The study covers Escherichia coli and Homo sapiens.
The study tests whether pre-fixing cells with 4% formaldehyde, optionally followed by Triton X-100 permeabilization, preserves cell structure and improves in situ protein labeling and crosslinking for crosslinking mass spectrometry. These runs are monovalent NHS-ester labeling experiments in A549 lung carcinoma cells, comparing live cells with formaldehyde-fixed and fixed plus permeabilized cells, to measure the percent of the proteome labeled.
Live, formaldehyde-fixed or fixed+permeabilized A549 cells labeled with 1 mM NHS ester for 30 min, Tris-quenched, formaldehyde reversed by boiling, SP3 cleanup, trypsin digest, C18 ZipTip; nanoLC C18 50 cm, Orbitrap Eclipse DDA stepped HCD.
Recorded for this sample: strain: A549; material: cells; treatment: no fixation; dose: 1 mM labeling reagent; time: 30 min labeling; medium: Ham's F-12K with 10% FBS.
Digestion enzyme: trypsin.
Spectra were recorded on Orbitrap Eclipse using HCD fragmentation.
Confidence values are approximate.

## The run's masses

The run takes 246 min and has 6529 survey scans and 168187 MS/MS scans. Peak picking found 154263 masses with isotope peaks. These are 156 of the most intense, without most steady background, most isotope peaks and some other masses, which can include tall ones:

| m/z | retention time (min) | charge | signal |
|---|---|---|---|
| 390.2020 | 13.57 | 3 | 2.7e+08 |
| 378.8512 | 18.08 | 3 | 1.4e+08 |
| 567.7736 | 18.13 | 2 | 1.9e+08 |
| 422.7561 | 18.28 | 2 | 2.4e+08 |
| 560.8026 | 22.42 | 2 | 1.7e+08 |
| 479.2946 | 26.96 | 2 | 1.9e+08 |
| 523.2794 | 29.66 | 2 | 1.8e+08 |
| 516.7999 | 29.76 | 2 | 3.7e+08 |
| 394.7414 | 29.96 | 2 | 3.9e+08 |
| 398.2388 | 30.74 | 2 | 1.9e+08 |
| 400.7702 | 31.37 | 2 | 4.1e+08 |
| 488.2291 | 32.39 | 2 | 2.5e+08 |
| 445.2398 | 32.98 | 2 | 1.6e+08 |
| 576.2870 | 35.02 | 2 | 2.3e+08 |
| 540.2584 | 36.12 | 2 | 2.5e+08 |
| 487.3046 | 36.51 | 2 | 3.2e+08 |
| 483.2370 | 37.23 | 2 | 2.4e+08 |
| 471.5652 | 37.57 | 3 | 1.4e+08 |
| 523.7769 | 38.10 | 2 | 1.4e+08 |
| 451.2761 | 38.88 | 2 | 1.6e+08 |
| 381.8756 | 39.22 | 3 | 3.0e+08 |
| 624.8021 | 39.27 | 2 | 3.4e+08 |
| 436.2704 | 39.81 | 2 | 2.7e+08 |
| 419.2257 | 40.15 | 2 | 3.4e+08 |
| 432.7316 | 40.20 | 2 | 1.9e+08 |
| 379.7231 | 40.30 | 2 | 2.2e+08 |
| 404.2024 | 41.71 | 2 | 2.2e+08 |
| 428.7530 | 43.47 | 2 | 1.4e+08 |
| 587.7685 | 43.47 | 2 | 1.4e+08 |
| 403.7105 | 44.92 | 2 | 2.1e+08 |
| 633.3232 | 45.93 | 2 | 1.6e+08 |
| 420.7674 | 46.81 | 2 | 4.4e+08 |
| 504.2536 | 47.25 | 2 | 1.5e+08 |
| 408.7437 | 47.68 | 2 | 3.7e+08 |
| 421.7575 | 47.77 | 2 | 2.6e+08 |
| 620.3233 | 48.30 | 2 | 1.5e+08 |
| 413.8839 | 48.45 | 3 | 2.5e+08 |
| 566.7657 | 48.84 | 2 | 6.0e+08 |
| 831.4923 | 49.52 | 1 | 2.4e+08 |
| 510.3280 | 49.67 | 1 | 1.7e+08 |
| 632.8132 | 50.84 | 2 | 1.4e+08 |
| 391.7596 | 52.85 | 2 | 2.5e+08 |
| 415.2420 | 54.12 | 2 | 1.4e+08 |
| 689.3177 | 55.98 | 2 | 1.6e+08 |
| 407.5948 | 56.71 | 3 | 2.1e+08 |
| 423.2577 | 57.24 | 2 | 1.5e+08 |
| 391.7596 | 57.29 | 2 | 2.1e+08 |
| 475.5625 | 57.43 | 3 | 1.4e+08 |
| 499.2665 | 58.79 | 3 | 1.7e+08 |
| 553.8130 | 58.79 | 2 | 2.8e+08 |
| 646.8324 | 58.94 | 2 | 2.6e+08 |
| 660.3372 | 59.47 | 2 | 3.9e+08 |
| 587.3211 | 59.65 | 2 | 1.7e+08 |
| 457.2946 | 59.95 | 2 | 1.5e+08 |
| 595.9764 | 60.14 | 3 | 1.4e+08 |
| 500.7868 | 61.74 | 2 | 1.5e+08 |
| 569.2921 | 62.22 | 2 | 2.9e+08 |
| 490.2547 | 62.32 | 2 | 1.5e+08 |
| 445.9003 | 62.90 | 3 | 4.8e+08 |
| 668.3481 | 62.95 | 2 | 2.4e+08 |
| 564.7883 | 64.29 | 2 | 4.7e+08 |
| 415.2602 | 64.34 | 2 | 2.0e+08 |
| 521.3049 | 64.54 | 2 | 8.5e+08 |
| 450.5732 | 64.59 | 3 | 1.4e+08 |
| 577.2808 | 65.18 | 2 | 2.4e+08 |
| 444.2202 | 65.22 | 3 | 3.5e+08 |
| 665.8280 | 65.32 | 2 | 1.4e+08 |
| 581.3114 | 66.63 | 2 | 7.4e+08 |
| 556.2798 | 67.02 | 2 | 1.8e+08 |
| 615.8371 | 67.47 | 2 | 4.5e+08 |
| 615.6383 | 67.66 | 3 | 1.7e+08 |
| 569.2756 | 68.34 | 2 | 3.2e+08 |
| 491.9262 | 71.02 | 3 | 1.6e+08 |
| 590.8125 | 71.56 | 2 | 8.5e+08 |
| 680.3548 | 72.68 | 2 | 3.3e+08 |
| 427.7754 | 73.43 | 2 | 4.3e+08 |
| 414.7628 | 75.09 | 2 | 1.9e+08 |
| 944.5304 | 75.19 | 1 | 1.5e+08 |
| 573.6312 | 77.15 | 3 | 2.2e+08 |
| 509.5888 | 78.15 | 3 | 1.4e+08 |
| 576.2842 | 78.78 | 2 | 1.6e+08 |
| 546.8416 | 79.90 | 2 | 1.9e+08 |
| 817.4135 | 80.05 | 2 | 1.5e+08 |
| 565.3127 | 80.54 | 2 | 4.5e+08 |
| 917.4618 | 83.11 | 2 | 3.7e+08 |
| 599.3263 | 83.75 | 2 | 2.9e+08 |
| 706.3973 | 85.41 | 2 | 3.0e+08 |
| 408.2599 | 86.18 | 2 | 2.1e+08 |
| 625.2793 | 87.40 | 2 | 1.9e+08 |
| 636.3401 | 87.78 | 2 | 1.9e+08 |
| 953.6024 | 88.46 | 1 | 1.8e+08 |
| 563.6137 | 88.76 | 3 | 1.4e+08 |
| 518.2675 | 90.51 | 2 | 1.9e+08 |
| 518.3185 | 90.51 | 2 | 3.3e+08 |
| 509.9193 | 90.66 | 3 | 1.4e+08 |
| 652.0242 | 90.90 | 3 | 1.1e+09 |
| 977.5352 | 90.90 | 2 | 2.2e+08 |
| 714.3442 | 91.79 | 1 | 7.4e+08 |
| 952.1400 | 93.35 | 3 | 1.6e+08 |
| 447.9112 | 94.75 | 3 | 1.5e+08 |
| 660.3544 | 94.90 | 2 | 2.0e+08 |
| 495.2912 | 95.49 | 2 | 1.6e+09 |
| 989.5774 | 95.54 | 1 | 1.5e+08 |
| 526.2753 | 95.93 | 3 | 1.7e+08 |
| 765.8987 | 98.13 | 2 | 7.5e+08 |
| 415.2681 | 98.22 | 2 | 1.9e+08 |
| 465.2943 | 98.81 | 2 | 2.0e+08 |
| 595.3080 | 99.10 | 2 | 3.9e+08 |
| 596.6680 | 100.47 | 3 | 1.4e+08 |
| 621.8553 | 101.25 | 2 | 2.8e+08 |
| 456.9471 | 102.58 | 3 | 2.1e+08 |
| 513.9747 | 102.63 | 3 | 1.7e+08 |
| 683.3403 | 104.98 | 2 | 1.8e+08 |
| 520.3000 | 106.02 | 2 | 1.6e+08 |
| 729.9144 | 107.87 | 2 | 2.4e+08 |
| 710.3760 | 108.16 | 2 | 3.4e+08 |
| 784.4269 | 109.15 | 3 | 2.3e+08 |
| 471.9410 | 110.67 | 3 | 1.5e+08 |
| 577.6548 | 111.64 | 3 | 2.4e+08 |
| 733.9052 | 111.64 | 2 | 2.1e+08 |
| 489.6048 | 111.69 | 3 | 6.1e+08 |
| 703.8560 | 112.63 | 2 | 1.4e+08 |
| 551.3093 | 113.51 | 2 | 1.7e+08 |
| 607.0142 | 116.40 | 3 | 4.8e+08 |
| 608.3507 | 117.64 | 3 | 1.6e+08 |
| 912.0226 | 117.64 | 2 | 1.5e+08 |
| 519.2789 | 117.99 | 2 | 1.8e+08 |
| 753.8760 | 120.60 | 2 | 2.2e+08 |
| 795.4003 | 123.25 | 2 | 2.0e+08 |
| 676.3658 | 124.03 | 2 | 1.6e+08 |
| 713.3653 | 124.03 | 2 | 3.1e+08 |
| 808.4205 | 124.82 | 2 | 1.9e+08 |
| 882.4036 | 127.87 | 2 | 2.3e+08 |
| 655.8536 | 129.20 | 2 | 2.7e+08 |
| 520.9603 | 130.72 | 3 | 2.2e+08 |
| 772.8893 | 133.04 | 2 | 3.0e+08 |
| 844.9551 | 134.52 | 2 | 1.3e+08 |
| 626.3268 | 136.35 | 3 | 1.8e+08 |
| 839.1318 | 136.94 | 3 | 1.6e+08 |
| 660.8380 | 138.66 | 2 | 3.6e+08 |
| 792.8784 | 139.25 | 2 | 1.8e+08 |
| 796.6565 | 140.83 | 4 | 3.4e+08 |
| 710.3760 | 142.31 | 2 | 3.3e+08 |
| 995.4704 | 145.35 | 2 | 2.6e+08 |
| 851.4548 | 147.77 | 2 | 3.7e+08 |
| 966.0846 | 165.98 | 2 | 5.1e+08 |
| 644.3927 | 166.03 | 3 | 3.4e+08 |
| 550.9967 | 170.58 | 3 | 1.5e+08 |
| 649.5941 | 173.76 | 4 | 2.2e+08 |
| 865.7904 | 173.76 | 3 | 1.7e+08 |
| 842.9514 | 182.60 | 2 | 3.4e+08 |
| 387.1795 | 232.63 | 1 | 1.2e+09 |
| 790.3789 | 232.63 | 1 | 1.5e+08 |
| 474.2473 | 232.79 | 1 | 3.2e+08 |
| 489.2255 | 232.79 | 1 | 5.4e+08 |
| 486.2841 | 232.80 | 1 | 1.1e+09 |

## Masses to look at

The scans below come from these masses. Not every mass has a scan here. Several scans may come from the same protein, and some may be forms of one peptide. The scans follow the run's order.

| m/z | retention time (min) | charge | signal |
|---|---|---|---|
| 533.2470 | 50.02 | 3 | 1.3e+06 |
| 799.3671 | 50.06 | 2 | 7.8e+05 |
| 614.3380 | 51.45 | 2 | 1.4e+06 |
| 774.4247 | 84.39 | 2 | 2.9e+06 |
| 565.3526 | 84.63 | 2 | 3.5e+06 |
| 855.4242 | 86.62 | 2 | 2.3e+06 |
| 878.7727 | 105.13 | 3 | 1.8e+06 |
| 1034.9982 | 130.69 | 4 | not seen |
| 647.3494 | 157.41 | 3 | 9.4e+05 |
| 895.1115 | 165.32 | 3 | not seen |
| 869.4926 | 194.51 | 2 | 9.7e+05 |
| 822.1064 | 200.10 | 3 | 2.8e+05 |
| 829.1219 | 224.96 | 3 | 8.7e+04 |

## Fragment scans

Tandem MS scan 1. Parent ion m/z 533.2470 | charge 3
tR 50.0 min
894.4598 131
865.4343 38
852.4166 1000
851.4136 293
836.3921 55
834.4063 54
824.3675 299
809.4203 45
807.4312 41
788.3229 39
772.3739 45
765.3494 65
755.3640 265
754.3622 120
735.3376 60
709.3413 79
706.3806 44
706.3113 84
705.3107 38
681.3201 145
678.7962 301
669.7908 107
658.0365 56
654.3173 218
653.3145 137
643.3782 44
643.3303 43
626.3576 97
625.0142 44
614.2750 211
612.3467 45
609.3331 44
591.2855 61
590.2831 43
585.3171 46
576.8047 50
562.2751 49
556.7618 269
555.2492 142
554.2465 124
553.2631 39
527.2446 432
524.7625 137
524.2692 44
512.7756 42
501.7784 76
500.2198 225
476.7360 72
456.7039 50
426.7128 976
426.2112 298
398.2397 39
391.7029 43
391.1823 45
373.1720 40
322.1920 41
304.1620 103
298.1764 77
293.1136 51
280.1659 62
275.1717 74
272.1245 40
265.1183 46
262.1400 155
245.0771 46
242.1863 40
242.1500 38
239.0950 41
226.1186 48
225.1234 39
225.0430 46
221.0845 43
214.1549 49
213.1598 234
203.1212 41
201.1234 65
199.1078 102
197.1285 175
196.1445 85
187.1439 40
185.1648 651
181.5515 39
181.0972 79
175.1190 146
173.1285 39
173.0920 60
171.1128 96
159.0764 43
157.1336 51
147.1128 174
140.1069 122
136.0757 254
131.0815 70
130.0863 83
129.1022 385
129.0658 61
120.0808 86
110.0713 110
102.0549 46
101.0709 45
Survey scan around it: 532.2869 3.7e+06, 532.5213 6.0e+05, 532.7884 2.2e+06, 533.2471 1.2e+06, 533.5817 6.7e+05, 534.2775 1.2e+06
Peaks accounted for:
y1+ 175.1190
y2+ 304.1620
y6++ 456.7039
y7++ 500.2198
y8++ 556.7618
y9++ 614.2750
y10++ 678.7962
y11++ 735.3376
b2+ 242.1500
y10-H2O++ 669.7908
b2-NH3+ 225.1234
a1+ 101.0709
a2+ 214.1549
precursor-H2O+++ 527.2446
imm(E) 102.0549
imm(Y) 136.0757
ID: QLEDLSYC(+57.02)REER
Probability: 99%
Apparently also in the isolation window: IVPTVYEDK, charge 2, m/z 532.29; its peaks: y1+ 147.1128, b2+ 213.1598, y2+ 262.1400, y3+ 391.1823, y4+ 554.2465, y5+ 653.3145, y6+ 754.3622, y7+ 851.4136

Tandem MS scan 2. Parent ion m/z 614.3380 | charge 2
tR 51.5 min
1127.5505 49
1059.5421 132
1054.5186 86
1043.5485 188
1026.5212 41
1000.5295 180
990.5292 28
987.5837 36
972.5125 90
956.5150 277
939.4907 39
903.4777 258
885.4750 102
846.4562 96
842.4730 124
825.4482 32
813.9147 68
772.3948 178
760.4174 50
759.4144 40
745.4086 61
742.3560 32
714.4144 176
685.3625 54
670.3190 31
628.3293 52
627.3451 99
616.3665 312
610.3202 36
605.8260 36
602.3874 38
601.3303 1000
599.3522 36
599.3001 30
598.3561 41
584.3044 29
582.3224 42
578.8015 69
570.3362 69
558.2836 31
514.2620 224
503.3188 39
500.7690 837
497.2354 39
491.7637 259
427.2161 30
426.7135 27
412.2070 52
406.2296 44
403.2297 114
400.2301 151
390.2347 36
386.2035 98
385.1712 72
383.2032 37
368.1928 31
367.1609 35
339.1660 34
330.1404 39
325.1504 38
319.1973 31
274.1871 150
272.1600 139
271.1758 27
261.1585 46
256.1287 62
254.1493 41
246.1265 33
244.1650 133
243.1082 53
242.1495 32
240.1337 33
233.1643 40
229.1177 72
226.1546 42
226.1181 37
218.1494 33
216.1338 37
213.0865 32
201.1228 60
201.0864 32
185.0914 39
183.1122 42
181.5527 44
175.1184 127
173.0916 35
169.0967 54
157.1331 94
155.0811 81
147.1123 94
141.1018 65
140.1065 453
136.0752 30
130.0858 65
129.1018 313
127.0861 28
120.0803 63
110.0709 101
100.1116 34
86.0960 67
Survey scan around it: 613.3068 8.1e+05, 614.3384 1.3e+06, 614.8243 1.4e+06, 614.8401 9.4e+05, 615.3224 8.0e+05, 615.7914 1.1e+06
Peaks accounted for:
y1+ 175.1184
y2+ 274.1871
y3+ 403.2297
y5+ 601.3303
y6+ 714.4144
y7+ 842.4730
y8+ 956.5150
y9+ 1043.5485
b2+ 272.1600
b3+ 386.2035
b4+ 514.2620
b5+ 627.3451
b7+ 825.4482
y5-NH3+ 584.3044
y8-NH3+ 939.4907
y9-NH3+ 1026.5212
b2-H2O+ 254.1493
b3-H2O+ 368.1928
b4-NH3+ 497.2354
b5-NH3+ 610.3202
a1+ 157.1331
a2+ 244.1650
a5+ 599.3522
precursor-NH3++ 605.8260
internal-SNQ 330.1404
internal-PTEV 427.2161
imm(L/I) 86.0960
ID: K(+56.03)SNQIPTEVR
Probability: 85%

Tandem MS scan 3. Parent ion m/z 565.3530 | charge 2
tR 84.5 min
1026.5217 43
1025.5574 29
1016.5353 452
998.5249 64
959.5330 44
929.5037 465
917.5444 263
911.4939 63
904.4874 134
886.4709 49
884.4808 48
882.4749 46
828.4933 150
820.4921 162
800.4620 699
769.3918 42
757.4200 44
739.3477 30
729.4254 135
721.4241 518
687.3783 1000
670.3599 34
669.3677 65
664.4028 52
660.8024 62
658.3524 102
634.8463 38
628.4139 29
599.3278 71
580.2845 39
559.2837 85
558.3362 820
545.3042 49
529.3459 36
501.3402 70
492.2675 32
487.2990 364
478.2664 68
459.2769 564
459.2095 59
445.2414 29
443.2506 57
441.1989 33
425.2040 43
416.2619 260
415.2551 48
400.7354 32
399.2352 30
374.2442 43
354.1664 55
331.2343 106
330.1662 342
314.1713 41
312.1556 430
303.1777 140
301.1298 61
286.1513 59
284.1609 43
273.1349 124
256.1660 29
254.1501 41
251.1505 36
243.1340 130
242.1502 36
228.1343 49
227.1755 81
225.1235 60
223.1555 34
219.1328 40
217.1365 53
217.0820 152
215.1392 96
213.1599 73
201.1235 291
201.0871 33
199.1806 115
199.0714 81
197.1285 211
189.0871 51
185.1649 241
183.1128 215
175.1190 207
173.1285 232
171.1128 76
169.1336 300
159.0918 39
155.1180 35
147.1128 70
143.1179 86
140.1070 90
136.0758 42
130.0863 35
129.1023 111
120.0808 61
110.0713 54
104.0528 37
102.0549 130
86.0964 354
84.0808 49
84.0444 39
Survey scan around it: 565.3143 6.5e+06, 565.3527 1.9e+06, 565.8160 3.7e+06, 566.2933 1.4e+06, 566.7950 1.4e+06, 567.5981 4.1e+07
Peaks accounted for:
y1+ 147.1128
y2+ 331.2343
y4+ 501.3402
y5+ 664.4028
y6+ 721.4241
y7+ 820.4921
y8+ 917.5444
y8++ 459.2769
b2+ 213.1599
y1-H2O+ 129.1023
y1-NH3+ 130.0863
a2+ 185.1649
imm(K-NH3) 84.0808
imm(L/I) 86.0964
imm(Y) 136.0758
ID: LVPVGYGIK(+56.03)K
Probability: 90%

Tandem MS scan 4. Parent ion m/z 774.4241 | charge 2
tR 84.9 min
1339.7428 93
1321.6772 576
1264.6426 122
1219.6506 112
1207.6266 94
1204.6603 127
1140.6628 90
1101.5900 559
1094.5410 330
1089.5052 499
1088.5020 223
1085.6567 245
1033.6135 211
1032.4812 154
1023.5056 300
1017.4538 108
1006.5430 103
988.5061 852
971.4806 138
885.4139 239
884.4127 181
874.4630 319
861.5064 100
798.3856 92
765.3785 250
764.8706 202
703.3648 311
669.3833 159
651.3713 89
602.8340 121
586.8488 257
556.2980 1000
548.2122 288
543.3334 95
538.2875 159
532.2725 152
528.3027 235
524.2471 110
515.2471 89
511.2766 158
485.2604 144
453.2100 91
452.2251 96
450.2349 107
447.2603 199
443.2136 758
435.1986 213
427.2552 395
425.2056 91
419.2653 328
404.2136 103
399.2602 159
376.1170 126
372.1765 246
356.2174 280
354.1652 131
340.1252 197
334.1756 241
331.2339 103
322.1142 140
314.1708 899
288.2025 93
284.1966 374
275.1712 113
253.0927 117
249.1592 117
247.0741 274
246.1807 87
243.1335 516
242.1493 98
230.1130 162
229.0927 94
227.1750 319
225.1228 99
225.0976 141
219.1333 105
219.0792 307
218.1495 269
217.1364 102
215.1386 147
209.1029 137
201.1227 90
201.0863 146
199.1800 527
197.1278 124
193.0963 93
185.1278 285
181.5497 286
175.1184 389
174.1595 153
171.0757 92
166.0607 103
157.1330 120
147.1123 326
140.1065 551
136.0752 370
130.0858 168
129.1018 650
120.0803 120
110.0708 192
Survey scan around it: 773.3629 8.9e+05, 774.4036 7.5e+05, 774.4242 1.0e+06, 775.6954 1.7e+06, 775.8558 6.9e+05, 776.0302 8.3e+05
Peaks accounted for:
y1+ 147.1123
y2+ 218.1495
y3+ 275.1712
y4+ 404.2136
y5+ 532.2725
y8+ 874.4630
y9+ 988.5061
y10+ 1101.5900
y11+ 1264.6426
y12+ 1321.6772
b2+ 227.1750
b3+ 284.1966
b4+ 447.2603
y1-H2O+ 129.1018
y1-NH3+ 130.0858
y2-NH3+ 201.1227
y5-NH3+ 515.2471
y9-NH3+ 971.4806
a2+ 199.1800
a4+ 419.2653
internal-LGY 334.1756
imm(Y) 136.0752
ID: ILGYINTGK(+56.03)QEGAK
Probability: 90%

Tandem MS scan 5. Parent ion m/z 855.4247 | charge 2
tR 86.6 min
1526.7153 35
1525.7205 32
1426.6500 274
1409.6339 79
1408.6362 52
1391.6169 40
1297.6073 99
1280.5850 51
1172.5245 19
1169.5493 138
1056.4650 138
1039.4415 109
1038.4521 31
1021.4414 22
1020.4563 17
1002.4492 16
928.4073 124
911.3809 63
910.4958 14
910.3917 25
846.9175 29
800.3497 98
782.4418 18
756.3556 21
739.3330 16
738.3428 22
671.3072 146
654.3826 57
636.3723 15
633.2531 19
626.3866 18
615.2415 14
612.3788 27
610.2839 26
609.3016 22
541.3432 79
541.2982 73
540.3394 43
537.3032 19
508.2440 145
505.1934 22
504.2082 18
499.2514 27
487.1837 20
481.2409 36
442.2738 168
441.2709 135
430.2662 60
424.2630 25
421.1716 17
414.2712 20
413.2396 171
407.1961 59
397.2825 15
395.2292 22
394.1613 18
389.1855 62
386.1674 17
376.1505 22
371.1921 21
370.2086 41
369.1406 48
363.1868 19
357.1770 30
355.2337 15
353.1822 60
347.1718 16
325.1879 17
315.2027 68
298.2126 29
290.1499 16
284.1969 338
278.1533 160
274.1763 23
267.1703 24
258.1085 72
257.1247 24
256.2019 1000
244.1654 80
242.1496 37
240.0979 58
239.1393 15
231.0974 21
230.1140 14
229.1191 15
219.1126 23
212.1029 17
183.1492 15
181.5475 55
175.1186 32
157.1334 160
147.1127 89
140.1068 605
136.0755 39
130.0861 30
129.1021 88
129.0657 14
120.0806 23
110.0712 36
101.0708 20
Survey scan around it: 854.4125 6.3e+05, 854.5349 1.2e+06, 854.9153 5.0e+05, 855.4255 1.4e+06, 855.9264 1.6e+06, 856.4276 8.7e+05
Peaks accounted for:
y1+ 147.1127
y2+ 278.1533
y3+ 407.1961
y4+ 508.2440
y5+ 671.3072
y6+ 800.3497
y7+ 928.4073
y8+ 1056.4650
y9+ 1169.5493
y10+ 1297.6073
y11+ 1426.6500
y12+ 1525.7205
b2+ 284.1969
b3+ 413.2396
b4+ 541.2982
b5+ 654.3826
b6+ 782.4418
b7+ 910.4958
y1-H2O+ 129.1021
y1-NH3+ 130.0861
y3-H2O+ 389.1855
y7-H2O+ 910.3917
y7-NH3+ 911.3809
y8-H2O+ 1038.4521
y8-NH3+ 1039.4415
y10-NH3+ 1280.5850
y11-H2O+ 1408.6362
y11-NH3+ 1409.6339
b2-NH3+ 267.1703
b3-H2O+ 395.2292
b5-H2O+ 636.3723
a1+ 157.1334
a2+ 256.2019
a5+ 626.3866
precursor-NH3++ 846.9175
internal-VE 229.1191
internal-EQ-CO 230.1140
internal-TE 231.0974
internal-EQ-H2O 240.0979
internal-QL 242.1496
internal-QQ 257.1247
internal-EQ 258.1085
internal-EQL-H2O 353.1822
internal-VEQ 357.1770
internal-QLQ 370.2086
internal-EQL 371.1921
internal-EYT-H2O 376.1505
internal-QQE 386.1674
internal-EYT 394.1613
internal-QEY 421.1716
internal-EQLQ 499.2514
imm(Q) 101.0708
imm(Y) 136.0755
y12+ M+1 1526.7153
ID: K(+56.03)VEQLQQEYTEMK
Probability: 90%

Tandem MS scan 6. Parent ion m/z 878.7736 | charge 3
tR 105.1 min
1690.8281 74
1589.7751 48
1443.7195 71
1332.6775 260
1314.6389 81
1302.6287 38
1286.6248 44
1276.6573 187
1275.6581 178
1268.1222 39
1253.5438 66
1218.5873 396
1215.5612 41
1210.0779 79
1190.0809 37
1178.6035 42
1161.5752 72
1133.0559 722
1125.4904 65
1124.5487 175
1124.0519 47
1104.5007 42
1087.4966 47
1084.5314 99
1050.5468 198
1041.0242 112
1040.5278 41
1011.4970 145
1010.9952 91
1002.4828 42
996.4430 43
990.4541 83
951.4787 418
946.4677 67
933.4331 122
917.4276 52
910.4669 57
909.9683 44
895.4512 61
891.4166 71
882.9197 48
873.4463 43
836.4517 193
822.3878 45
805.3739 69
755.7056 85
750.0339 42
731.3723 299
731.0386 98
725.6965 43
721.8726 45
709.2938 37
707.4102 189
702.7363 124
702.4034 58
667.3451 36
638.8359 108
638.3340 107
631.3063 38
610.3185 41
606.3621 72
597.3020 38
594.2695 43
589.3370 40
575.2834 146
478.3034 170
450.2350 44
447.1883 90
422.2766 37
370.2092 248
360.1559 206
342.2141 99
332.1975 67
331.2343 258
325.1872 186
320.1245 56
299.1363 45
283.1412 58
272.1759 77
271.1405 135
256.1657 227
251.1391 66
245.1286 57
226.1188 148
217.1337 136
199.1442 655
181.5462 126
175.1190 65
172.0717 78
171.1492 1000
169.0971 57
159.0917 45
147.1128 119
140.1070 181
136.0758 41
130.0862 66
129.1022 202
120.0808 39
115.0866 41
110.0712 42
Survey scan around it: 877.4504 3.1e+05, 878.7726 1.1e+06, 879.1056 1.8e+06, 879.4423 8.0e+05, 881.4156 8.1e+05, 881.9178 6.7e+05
Peaks accounted for:
y1+ 147.1128
y2+ 331.2343
y3+ 478.3034
y4+ 606.3621
y5+ 707.4102
y6+ 836.4517
y7+ 951.4787
y8+ 1050.5468
y9+ 1178.6035
y10+ 1275.6581
y10++ 638.3340
y11+ 1332.6775
y13+ 1589.7751
y14+ 1690.8281
y15++ 909.9683
y17++ 1010.9952
y18++ 1084.5314
y19++ 1133.0559
y20++ 1190.0809
y21++ 1218.5873
y22++ 1268.1222
b2+ 199.1442
b3+ 256.1657
b4+ 370.2092
b12+ 1302.6287
y1-H2O+ 129.1022
y1-NH3+ 130.0862
y4-NH3+ 589.3370
y9-NH3+ 1161.5752
y12-NH3+ 1443.7195
y12-H2O++ 721.8726
y17-NH3++ 1002.4828
y19-H2O++ 1124.0519
y19-NH3++ 1124.5487
y21-NH3++ 1210.0779
b5-NH3+ 450.2350
b6-NH3+ 597.3020
b17-NH3++ 891.4166
a2+ 171.1492
a4+ 342.2141
internal-GN 172.0717
internal-PF-CO 217.1337
internal-PQ 226.1188
internal-PF 245.1286
internal-VGN 271.1405
internal-QGP 283.1412
internal-PQV 325.1872
internal-FK(+56.03) 332.1975
internal-PFD 360.1559
internal-PFDS 447.1883
internal-PFDSK 575.2834
imm(F) 120.0808
y10++ M+1 638.8359
y15++ M+1 910.4669
y17++ M+1 1011.4970
y10+ M+1 1276.6573
ID: VVGNPFDSKTEQGPQVDETQFK(+56.03)K
Probability: 90%

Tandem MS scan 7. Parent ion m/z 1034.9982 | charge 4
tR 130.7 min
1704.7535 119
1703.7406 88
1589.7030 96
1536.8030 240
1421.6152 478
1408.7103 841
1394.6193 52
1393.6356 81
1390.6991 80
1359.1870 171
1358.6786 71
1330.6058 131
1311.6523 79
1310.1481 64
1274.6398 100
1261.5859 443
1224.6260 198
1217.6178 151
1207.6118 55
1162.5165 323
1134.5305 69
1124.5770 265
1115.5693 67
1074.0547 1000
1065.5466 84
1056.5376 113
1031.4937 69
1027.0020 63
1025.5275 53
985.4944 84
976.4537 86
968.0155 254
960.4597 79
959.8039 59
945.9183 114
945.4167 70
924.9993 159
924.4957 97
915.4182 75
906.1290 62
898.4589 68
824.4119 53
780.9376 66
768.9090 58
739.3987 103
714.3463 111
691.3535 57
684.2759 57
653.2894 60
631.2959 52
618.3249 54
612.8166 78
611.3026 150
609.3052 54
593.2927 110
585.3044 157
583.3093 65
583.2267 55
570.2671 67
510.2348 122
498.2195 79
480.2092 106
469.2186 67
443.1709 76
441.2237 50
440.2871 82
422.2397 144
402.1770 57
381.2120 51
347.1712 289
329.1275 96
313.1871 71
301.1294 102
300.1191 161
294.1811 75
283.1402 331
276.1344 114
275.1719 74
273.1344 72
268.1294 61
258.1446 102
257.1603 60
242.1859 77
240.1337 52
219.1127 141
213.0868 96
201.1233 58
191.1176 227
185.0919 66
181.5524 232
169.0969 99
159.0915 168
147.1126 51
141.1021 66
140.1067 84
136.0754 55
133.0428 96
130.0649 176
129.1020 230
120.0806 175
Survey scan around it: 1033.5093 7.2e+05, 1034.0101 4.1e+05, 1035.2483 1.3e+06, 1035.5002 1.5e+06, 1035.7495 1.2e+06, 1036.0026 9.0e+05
Peaks accounted for:
y1+ 147.1126
y2+ 275.1719
y3+ 422.2397
y4+ 585.3044
y5+ 714.3463
y6+ 898.4589
y7+ 985.4944
y8+ 1056.5376
y10+ 1224.6260
y10++ 612.8166
y11+ 1311.6523
y12+ 1408.7103
y13+ 1536.8030
y13++ 768.9090
y16++ 924.4957
y17++ 968.0155
y18++ 1025.5275
y19++ 1074.0547
y20++ 1124.5770
y21++ 1217.6178
y22++ 1274.6398
y23++ 1310.1481
y24++ 1358.6786
y24+++ 906.1290
b2+ 219.1127
b3+ 347.1712
b4+ 510.2348
b5+ 609.3052
b8+ 976.4537
b10+ 1162.5165
b11+ 1261.5859
b11++ 631.2959
b12+ 1421.6152
b14+ 1589.7030
b15+ 1703.7406
b16++ 945.4167
y1-H2O+ 129.1020
y2-H2O+ 257.1603
y2-NH3+ 258.1446
y6-NH3++ 441.2237
y12-H2O+ 1390.6991
y19-NH3++ 1065.5466
y20-H2O++ 1115.5693
a2+ 191.1176
internal-PA-CO 141.1021
internal-PA 169.0969
internal-SP 185.0919
internal-PD 213.0868
internal-PAA 240.1337
internal-IK 242.1859
internal-NW-CO 273.1344
internal-FQ 276.1344
internal-PAN 283.1402
internal-PDS 300.1191
internal-NW 301.1294
internal-KPS 313.1871
internal-C(+57.02)PA 329.1275
internal-NWT 402.1770
internal-PTIK 440.2871
internal-C(+57.02)PAN 443.1709
internal-PANW 469.2186
internal-PDSPT 498.2195
internal-PANWT 570.2671
internal-PDSPTI 611.3026
imm(F) 120.0806
imm(C(cam)) 133.0428
imm(Y) 136.0754
imm(W) 159.0915
y16++ M+1 924.9993
b16++ M+1 945.9183
y24++ M+1 1359.1870
b15+ M+1 1704.7535
ID: AFQYVETHGEVC(+57.02)PANWTPDSPTIKPSPAASK(+56.03)EYFQK
Probability: 90%

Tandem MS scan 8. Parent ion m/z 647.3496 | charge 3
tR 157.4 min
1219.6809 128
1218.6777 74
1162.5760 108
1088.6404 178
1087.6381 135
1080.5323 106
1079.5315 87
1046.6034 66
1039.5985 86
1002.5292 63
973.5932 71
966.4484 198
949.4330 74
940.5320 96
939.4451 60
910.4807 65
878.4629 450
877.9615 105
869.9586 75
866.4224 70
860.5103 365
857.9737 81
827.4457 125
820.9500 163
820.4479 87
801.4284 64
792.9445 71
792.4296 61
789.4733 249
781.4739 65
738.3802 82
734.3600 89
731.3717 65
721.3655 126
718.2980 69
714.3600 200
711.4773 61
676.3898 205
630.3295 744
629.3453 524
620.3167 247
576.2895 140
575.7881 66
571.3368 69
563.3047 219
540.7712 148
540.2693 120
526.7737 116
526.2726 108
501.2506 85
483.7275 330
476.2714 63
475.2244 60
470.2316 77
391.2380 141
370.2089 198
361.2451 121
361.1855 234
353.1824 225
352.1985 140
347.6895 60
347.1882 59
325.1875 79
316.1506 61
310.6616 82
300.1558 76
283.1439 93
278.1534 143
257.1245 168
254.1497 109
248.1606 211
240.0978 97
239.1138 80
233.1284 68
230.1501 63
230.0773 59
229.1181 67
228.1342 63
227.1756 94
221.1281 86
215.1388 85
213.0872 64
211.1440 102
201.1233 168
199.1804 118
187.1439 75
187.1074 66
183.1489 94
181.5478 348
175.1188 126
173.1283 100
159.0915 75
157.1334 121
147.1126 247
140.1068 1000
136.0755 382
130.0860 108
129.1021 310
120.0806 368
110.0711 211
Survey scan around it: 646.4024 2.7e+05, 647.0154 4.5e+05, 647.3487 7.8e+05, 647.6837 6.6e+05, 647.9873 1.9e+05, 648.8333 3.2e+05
Peaks accounted for:
y1+ 147.1126
y2+ 248.1606
y3+ 361.2451
y4+ 476.2714
y5+ 563.3047
y6+ 676.3898
y7+ 789.4733
y8+ 860.5103
y9+ 973.5932
y10+ 1087.6381
y11+ 1218.6777
y16++ 820.4479
b10+ 1080.5323
b10++ 540.7712
b11++ 576.2895
y1-H2O+ 129.1021
y1-NH3+ 130.0860
y2-H2O+ 230.1501
b2-H2O+ 283.1439
b9-H2O+ 949.4330
b9-H2O++ 475.2244
internal-GGL 228.1342
internal-LSD 316.1506
imm(H) 110.0711
y16++ M+1 820.9500
y10+ M+1 1088.6404
ID: K(+58.01)NGGLGHMNIALLSDLTK
Probability: 70%

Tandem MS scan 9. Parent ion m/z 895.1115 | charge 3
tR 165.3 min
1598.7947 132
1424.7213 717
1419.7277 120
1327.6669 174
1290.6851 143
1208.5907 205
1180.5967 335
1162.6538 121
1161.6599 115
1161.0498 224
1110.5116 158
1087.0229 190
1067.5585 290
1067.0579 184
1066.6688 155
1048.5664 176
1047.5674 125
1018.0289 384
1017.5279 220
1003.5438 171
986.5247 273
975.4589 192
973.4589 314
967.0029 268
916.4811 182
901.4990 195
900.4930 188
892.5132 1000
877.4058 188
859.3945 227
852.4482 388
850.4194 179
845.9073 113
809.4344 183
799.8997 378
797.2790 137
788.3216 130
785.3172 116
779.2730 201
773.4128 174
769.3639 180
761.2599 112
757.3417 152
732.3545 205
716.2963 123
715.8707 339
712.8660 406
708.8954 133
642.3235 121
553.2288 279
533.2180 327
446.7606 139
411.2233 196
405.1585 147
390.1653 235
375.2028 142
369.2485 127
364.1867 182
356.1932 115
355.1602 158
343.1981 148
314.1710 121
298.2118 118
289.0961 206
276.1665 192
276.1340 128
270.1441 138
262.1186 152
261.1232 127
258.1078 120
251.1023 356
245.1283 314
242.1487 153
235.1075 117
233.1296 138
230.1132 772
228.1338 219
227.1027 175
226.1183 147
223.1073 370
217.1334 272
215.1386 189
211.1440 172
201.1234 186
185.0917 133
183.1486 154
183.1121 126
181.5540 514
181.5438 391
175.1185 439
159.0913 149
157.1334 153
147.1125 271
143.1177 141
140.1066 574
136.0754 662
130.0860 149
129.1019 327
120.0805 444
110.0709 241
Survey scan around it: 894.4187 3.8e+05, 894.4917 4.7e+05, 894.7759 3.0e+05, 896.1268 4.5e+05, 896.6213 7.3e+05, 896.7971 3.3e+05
Peaks accounted for:
y1+ 147.1125
y3+ 411.2233
y7+ 892.5132
y7++ 446.7606
y9+ 1180.5967
y10+ 1327.6669
y11+ 1424.7213
y11++ 712.8660
b2+ 230.1132
b3+ 343.1981
b6+ 732.3545
y1-H2O+ 129.1019
y1-NH3+ 130.0860
y8-NH3+ 1003.5438
b7-H2O+ 877.4058
internal-YSL 364.1867
internal-PYE 390.1653
internal-PFC(+57.02) 405.1585
internal-PFC(+57.02)Q 533.2180
internal-PYEY 553.2288
internal-PYEYY 716.2963
imm(F) 120.0805
imm(Y) 136.0754
ID: TQLPYEYYSLPFC(+57.02)QPSK(+56.03)ITYK via the M+1 peak
Probability: 40%

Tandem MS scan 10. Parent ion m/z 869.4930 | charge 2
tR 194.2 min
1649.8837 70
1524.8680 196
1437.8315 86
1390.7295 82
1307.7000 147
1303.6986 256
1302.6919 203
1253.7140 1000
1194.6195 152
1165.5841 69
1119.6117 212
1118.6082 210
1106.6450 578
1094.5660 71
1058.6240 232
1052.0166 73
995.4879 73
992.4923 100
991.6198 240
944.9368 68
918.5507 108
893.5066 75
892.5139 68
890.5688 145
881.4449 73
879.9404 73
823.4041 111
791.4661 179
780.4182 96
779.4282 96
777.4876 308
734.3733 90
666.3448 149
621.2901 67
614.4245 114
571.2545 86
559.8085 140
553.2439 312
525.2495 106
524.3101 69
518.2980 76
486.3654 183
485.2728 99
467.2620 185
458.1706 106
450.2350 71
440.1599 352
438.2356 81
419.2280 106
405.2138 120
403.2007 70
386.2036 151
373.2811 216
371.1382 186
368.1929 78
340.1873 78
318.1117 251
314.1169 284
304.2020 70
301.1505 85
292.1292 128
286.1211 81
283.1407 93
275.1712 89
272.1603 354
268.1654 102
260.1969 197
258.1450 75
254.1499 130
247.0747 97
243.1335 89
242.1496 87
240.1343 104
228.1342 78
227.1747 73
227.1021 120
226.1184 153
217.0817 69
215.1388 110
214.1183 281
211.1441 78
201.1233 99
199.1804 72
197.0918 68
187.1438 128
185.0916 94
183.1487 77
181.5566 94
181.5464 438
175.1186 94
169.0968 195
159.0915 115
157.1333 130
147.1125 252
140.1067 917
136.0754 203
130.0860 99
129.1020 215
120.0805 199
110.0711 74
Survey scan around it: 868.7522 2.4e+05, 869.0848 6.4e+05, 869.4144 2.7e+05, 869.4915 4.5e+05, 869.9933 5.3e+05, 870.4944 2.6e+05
Peaks accounted for:
y1+ 147.1125
y2+ 260.1969
y3+ 373.2811
y4+ 486.3654
y5+ 614.4245
y6+ 777.4876
y7+ 890.5688
y8+ 991.6198
y9+ 1106.6450
y10+ 1253.7140
y11+ 1437.8315
y12+ 1524.8680
b2+ 214.1183
b3+ 301.1505
b4+ 485.2728
y1-H2O+ 129.1020
y1-NH3+ 130.0860
b2-NH3+ 197.0918
b3-H2O+ 283.1407
b4-H2O+ 467.2620
internal-NSK(+56.03)-H2O 368.1929
internal-NSK(+56.03) 386.2036
internal-IYQ 405.2138
internal-SK(+56.03)F 419.2280
internal-IYQI 518.2980
imm(F) 120.0805
imm(Y) 136.0754
ID: VNSK(+56.03)FDTIYQILLK
Probability: 90%

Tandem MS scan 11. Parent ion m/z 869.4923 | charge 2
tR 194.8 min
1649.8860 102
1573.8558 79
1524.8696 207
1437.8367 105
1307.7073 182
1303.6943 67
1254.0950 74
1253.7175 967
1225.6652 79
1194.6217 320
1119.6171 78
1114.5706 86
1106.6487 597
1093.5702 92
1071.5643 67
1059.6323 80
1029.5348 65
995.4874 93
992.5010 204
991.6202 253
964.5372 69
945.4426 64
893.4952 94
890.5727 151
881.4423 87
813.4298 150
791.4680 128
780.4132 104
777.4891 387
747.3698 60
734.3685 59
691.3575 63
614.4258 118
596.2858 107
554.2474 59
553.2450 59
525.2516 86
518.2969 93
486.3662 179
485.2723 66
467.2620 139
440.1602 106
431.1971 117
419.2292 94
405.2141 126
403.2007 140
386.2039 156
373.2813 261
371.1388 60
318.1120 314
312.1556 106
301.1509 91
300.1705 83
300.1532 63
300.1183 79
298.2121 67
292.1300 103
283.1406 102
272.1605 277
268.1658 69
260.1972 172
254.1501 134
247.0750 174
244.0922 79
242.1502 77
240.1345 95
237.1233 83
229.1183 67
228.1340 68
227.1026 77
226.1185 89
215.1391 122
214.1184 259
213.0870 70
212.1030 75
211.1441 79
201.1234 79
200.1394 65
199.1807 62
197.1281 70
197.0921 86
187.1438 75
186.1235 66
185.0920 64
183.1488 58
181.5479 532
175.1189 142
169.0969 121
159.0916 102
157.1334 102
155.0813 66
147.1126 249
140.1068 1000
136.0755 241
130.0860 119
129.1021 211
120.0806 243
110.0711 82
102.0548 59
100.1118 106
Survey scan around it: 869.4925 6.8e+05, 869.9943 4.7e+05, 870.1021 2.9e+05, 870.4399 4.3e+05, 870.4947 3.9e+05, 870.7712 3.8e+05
The same precursor as scan 10. Shared peaks include scan 10's y5+, y6+, y7+, y8+, y9+, y10+, y11+ and y12+.
Peaks accounted for:
y1+ 147.1126
y2+ 260.1972
y3+ 373.2813
y4+ 486.3662
y5+ 614.4258
y6+ 777.4891
y7+ 890.5727
y8+ 991.6202
y9+ 1106.6487
y10+ 1253.7175
y11+ 1437.8367
y12+ 1524.8696
b2+ 214.1184
b3+ 301.1509
b4+ 485.2723
b6+ 747.3698
y1-H2O+ 129.1021
y1-NH3+ 130.0860
b2-NH3+ 197.0921
b3-H2O+ 283.1406
b4-H2O+ 467.2620
b13-H2O+ 1573.8558
a2+ 186.1235
internal-NSK(+56.03) 386.2039
internal-IYQ 405.2141
internal-SK(+56.03)F 419.2292
internal-IYQI 518.2969
imm(F) 120.0806
imm(Y) 136.0755
ID: VNSK(+56.03)FDTIYQILLK
Probability: 90%

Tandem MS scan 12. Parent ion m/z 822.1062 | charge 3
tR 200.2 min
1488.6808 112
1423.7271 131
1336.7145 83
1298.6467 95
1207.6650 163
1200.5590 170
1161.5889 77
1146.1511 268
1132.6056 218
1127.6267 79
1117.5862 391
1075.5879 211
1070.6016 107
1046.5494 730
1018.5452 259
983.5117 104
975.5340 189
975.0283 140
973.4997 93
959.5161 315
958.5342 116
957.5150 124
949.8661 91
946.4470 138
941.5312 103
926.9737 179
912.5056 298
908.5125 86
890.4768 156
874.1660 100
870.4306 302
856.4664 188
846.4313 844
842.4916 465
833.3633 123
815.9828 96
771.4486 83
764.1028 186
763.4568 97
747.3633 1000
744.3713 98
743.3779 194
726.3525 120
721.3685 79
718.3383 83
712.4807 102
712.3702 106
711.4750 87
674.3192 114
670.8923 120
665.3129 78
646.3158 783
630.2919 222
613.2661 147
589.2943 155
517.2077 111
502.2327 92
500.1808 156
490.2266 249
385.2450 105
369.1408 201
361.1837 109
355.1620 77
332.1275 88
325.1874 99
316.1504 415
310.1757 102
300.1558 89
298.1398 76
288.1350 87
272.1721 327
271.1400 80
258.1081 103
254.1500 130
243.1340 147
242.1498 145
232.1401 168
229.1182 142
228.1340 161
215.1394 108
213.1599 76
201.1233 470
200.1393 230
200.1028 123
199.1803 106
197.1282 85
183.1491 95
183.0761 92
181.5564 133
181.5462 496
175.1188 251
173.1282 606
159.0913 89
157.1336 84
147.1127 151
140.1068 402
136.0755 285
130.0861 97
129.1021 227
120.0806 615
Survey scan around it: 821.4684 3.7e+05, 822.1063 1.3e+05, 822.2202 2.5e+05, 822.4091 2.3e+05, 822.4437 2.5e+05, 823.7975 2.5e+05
Peaks accounted for:
y1+ 175.1188
y6+ 842.4916
y7+ 957.5150
y8+ 1070.6016
y9+ 1207.6650
y10+ 1336.7145
y11+ 1423.7271
y11++ 712.3702
y16++ 975.0283
y17++ 1018.5452
y19++ 1132.6056
b2+ 201.1233
b3+ 316.1504
b3-H2O+ 298.1398
a2+ 173.1282
y16++ M+1 975.5340
ID: SLDLSGLELLSEHLDPK(+56.03)LLC(+57.02)R
Probability: 85%

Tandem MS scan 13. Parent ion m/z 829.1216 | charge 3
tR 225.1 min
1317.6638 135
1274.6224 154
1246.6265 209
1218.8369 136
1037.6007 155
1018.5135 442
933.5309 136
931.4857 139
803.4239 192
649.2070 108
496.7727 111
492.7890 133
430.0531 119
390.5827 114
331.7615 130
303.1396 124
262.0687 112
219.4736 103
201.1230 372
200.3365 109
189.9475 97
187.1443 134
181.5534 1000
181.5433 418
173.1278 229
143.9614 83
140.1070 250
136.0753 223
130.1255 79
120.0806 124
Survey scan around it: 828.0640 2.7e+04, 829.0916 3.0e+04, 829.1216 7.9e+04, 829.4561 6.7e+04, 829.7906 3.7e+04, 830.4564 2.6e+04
Peaks accounted for:
y8+ 803.4239
y9+ 931.4857
y10+ 1018.5135
y12+ 1246.6265
y13+ 1317.6638
b2+ 201.1230
b11-H2O+ 1037.6007
a2+ 173.1278
ID: SLVTLGNVISALADLSQDAANTLAK
Probability: 90%

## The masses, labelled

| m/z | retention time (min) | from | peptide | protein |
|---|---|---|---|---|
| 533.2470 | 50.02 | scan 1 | QLEDLSYC(+57.02)REER | NUP88 |
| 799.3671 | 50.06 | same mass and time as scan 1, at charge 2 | QLEDLSYC(+57.02)REER | NUP88 |
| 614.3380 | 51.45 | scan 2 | K(+56.03)SNQIPTEVR | FUNDC2 |
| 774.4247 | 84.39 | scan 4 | ILGYINTGK(+56.03)QEGAK | ALDH2 |
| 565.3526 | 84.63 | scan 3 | LVPVGYGIK(+56.03)K | EEF1B2 |
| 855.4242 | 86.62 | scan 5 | K(+56.03)VEQLQQEYTEMK | TRIM25 |
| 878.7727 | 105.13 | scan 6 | VVGNPFDSKTEQGPQVDETQFK(+56.03)K | ALDH2 |
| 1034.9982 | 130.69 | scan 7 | AFQYVETHGEVC(+57.02)PANWTPDSPTIKPSPAASK(+56.03)EYFQK | PRDX3 |
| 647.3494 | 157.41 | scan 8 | K(+58.01)NGGLGHMNIALLSDLTK (uncertain) | PRDX3, if the peptide is right |
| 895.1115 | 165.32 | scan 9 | TQLPYEYYSLPFC(+57.02)QPSK(+56.03)ITYK via the M+1 peak (only a guess) | TM9SF4, if the peptide is right |
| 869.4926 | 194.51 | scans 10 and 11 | VNSK(+56.03)FDTIYQILLK | TRIM25 |
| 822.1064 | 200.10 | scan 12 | SLDLSGLELLSEHLDPK(+56.03)LLC(+57.02)R | LRWD1 |
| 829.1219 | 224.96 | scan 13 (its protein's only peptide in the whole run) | SLVTLGNVISALADLSQDAANTLAK | KIF16B (rests on one peptide) |

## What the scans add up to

- Scans 4 and 6: 2 peptides of Aldehyde dehydrogenase, mitochondrial (ALDH2, P05091). These scans cover residues 347-383 of its 517 residues.
- Scans 5, 10 and 11: 2 peptides of E3 ubiquitin/ISG15 ligase TRIM25 (TRIM25, Q14258). These scans cover residues 237-249 and 270-283 of its 630 residues.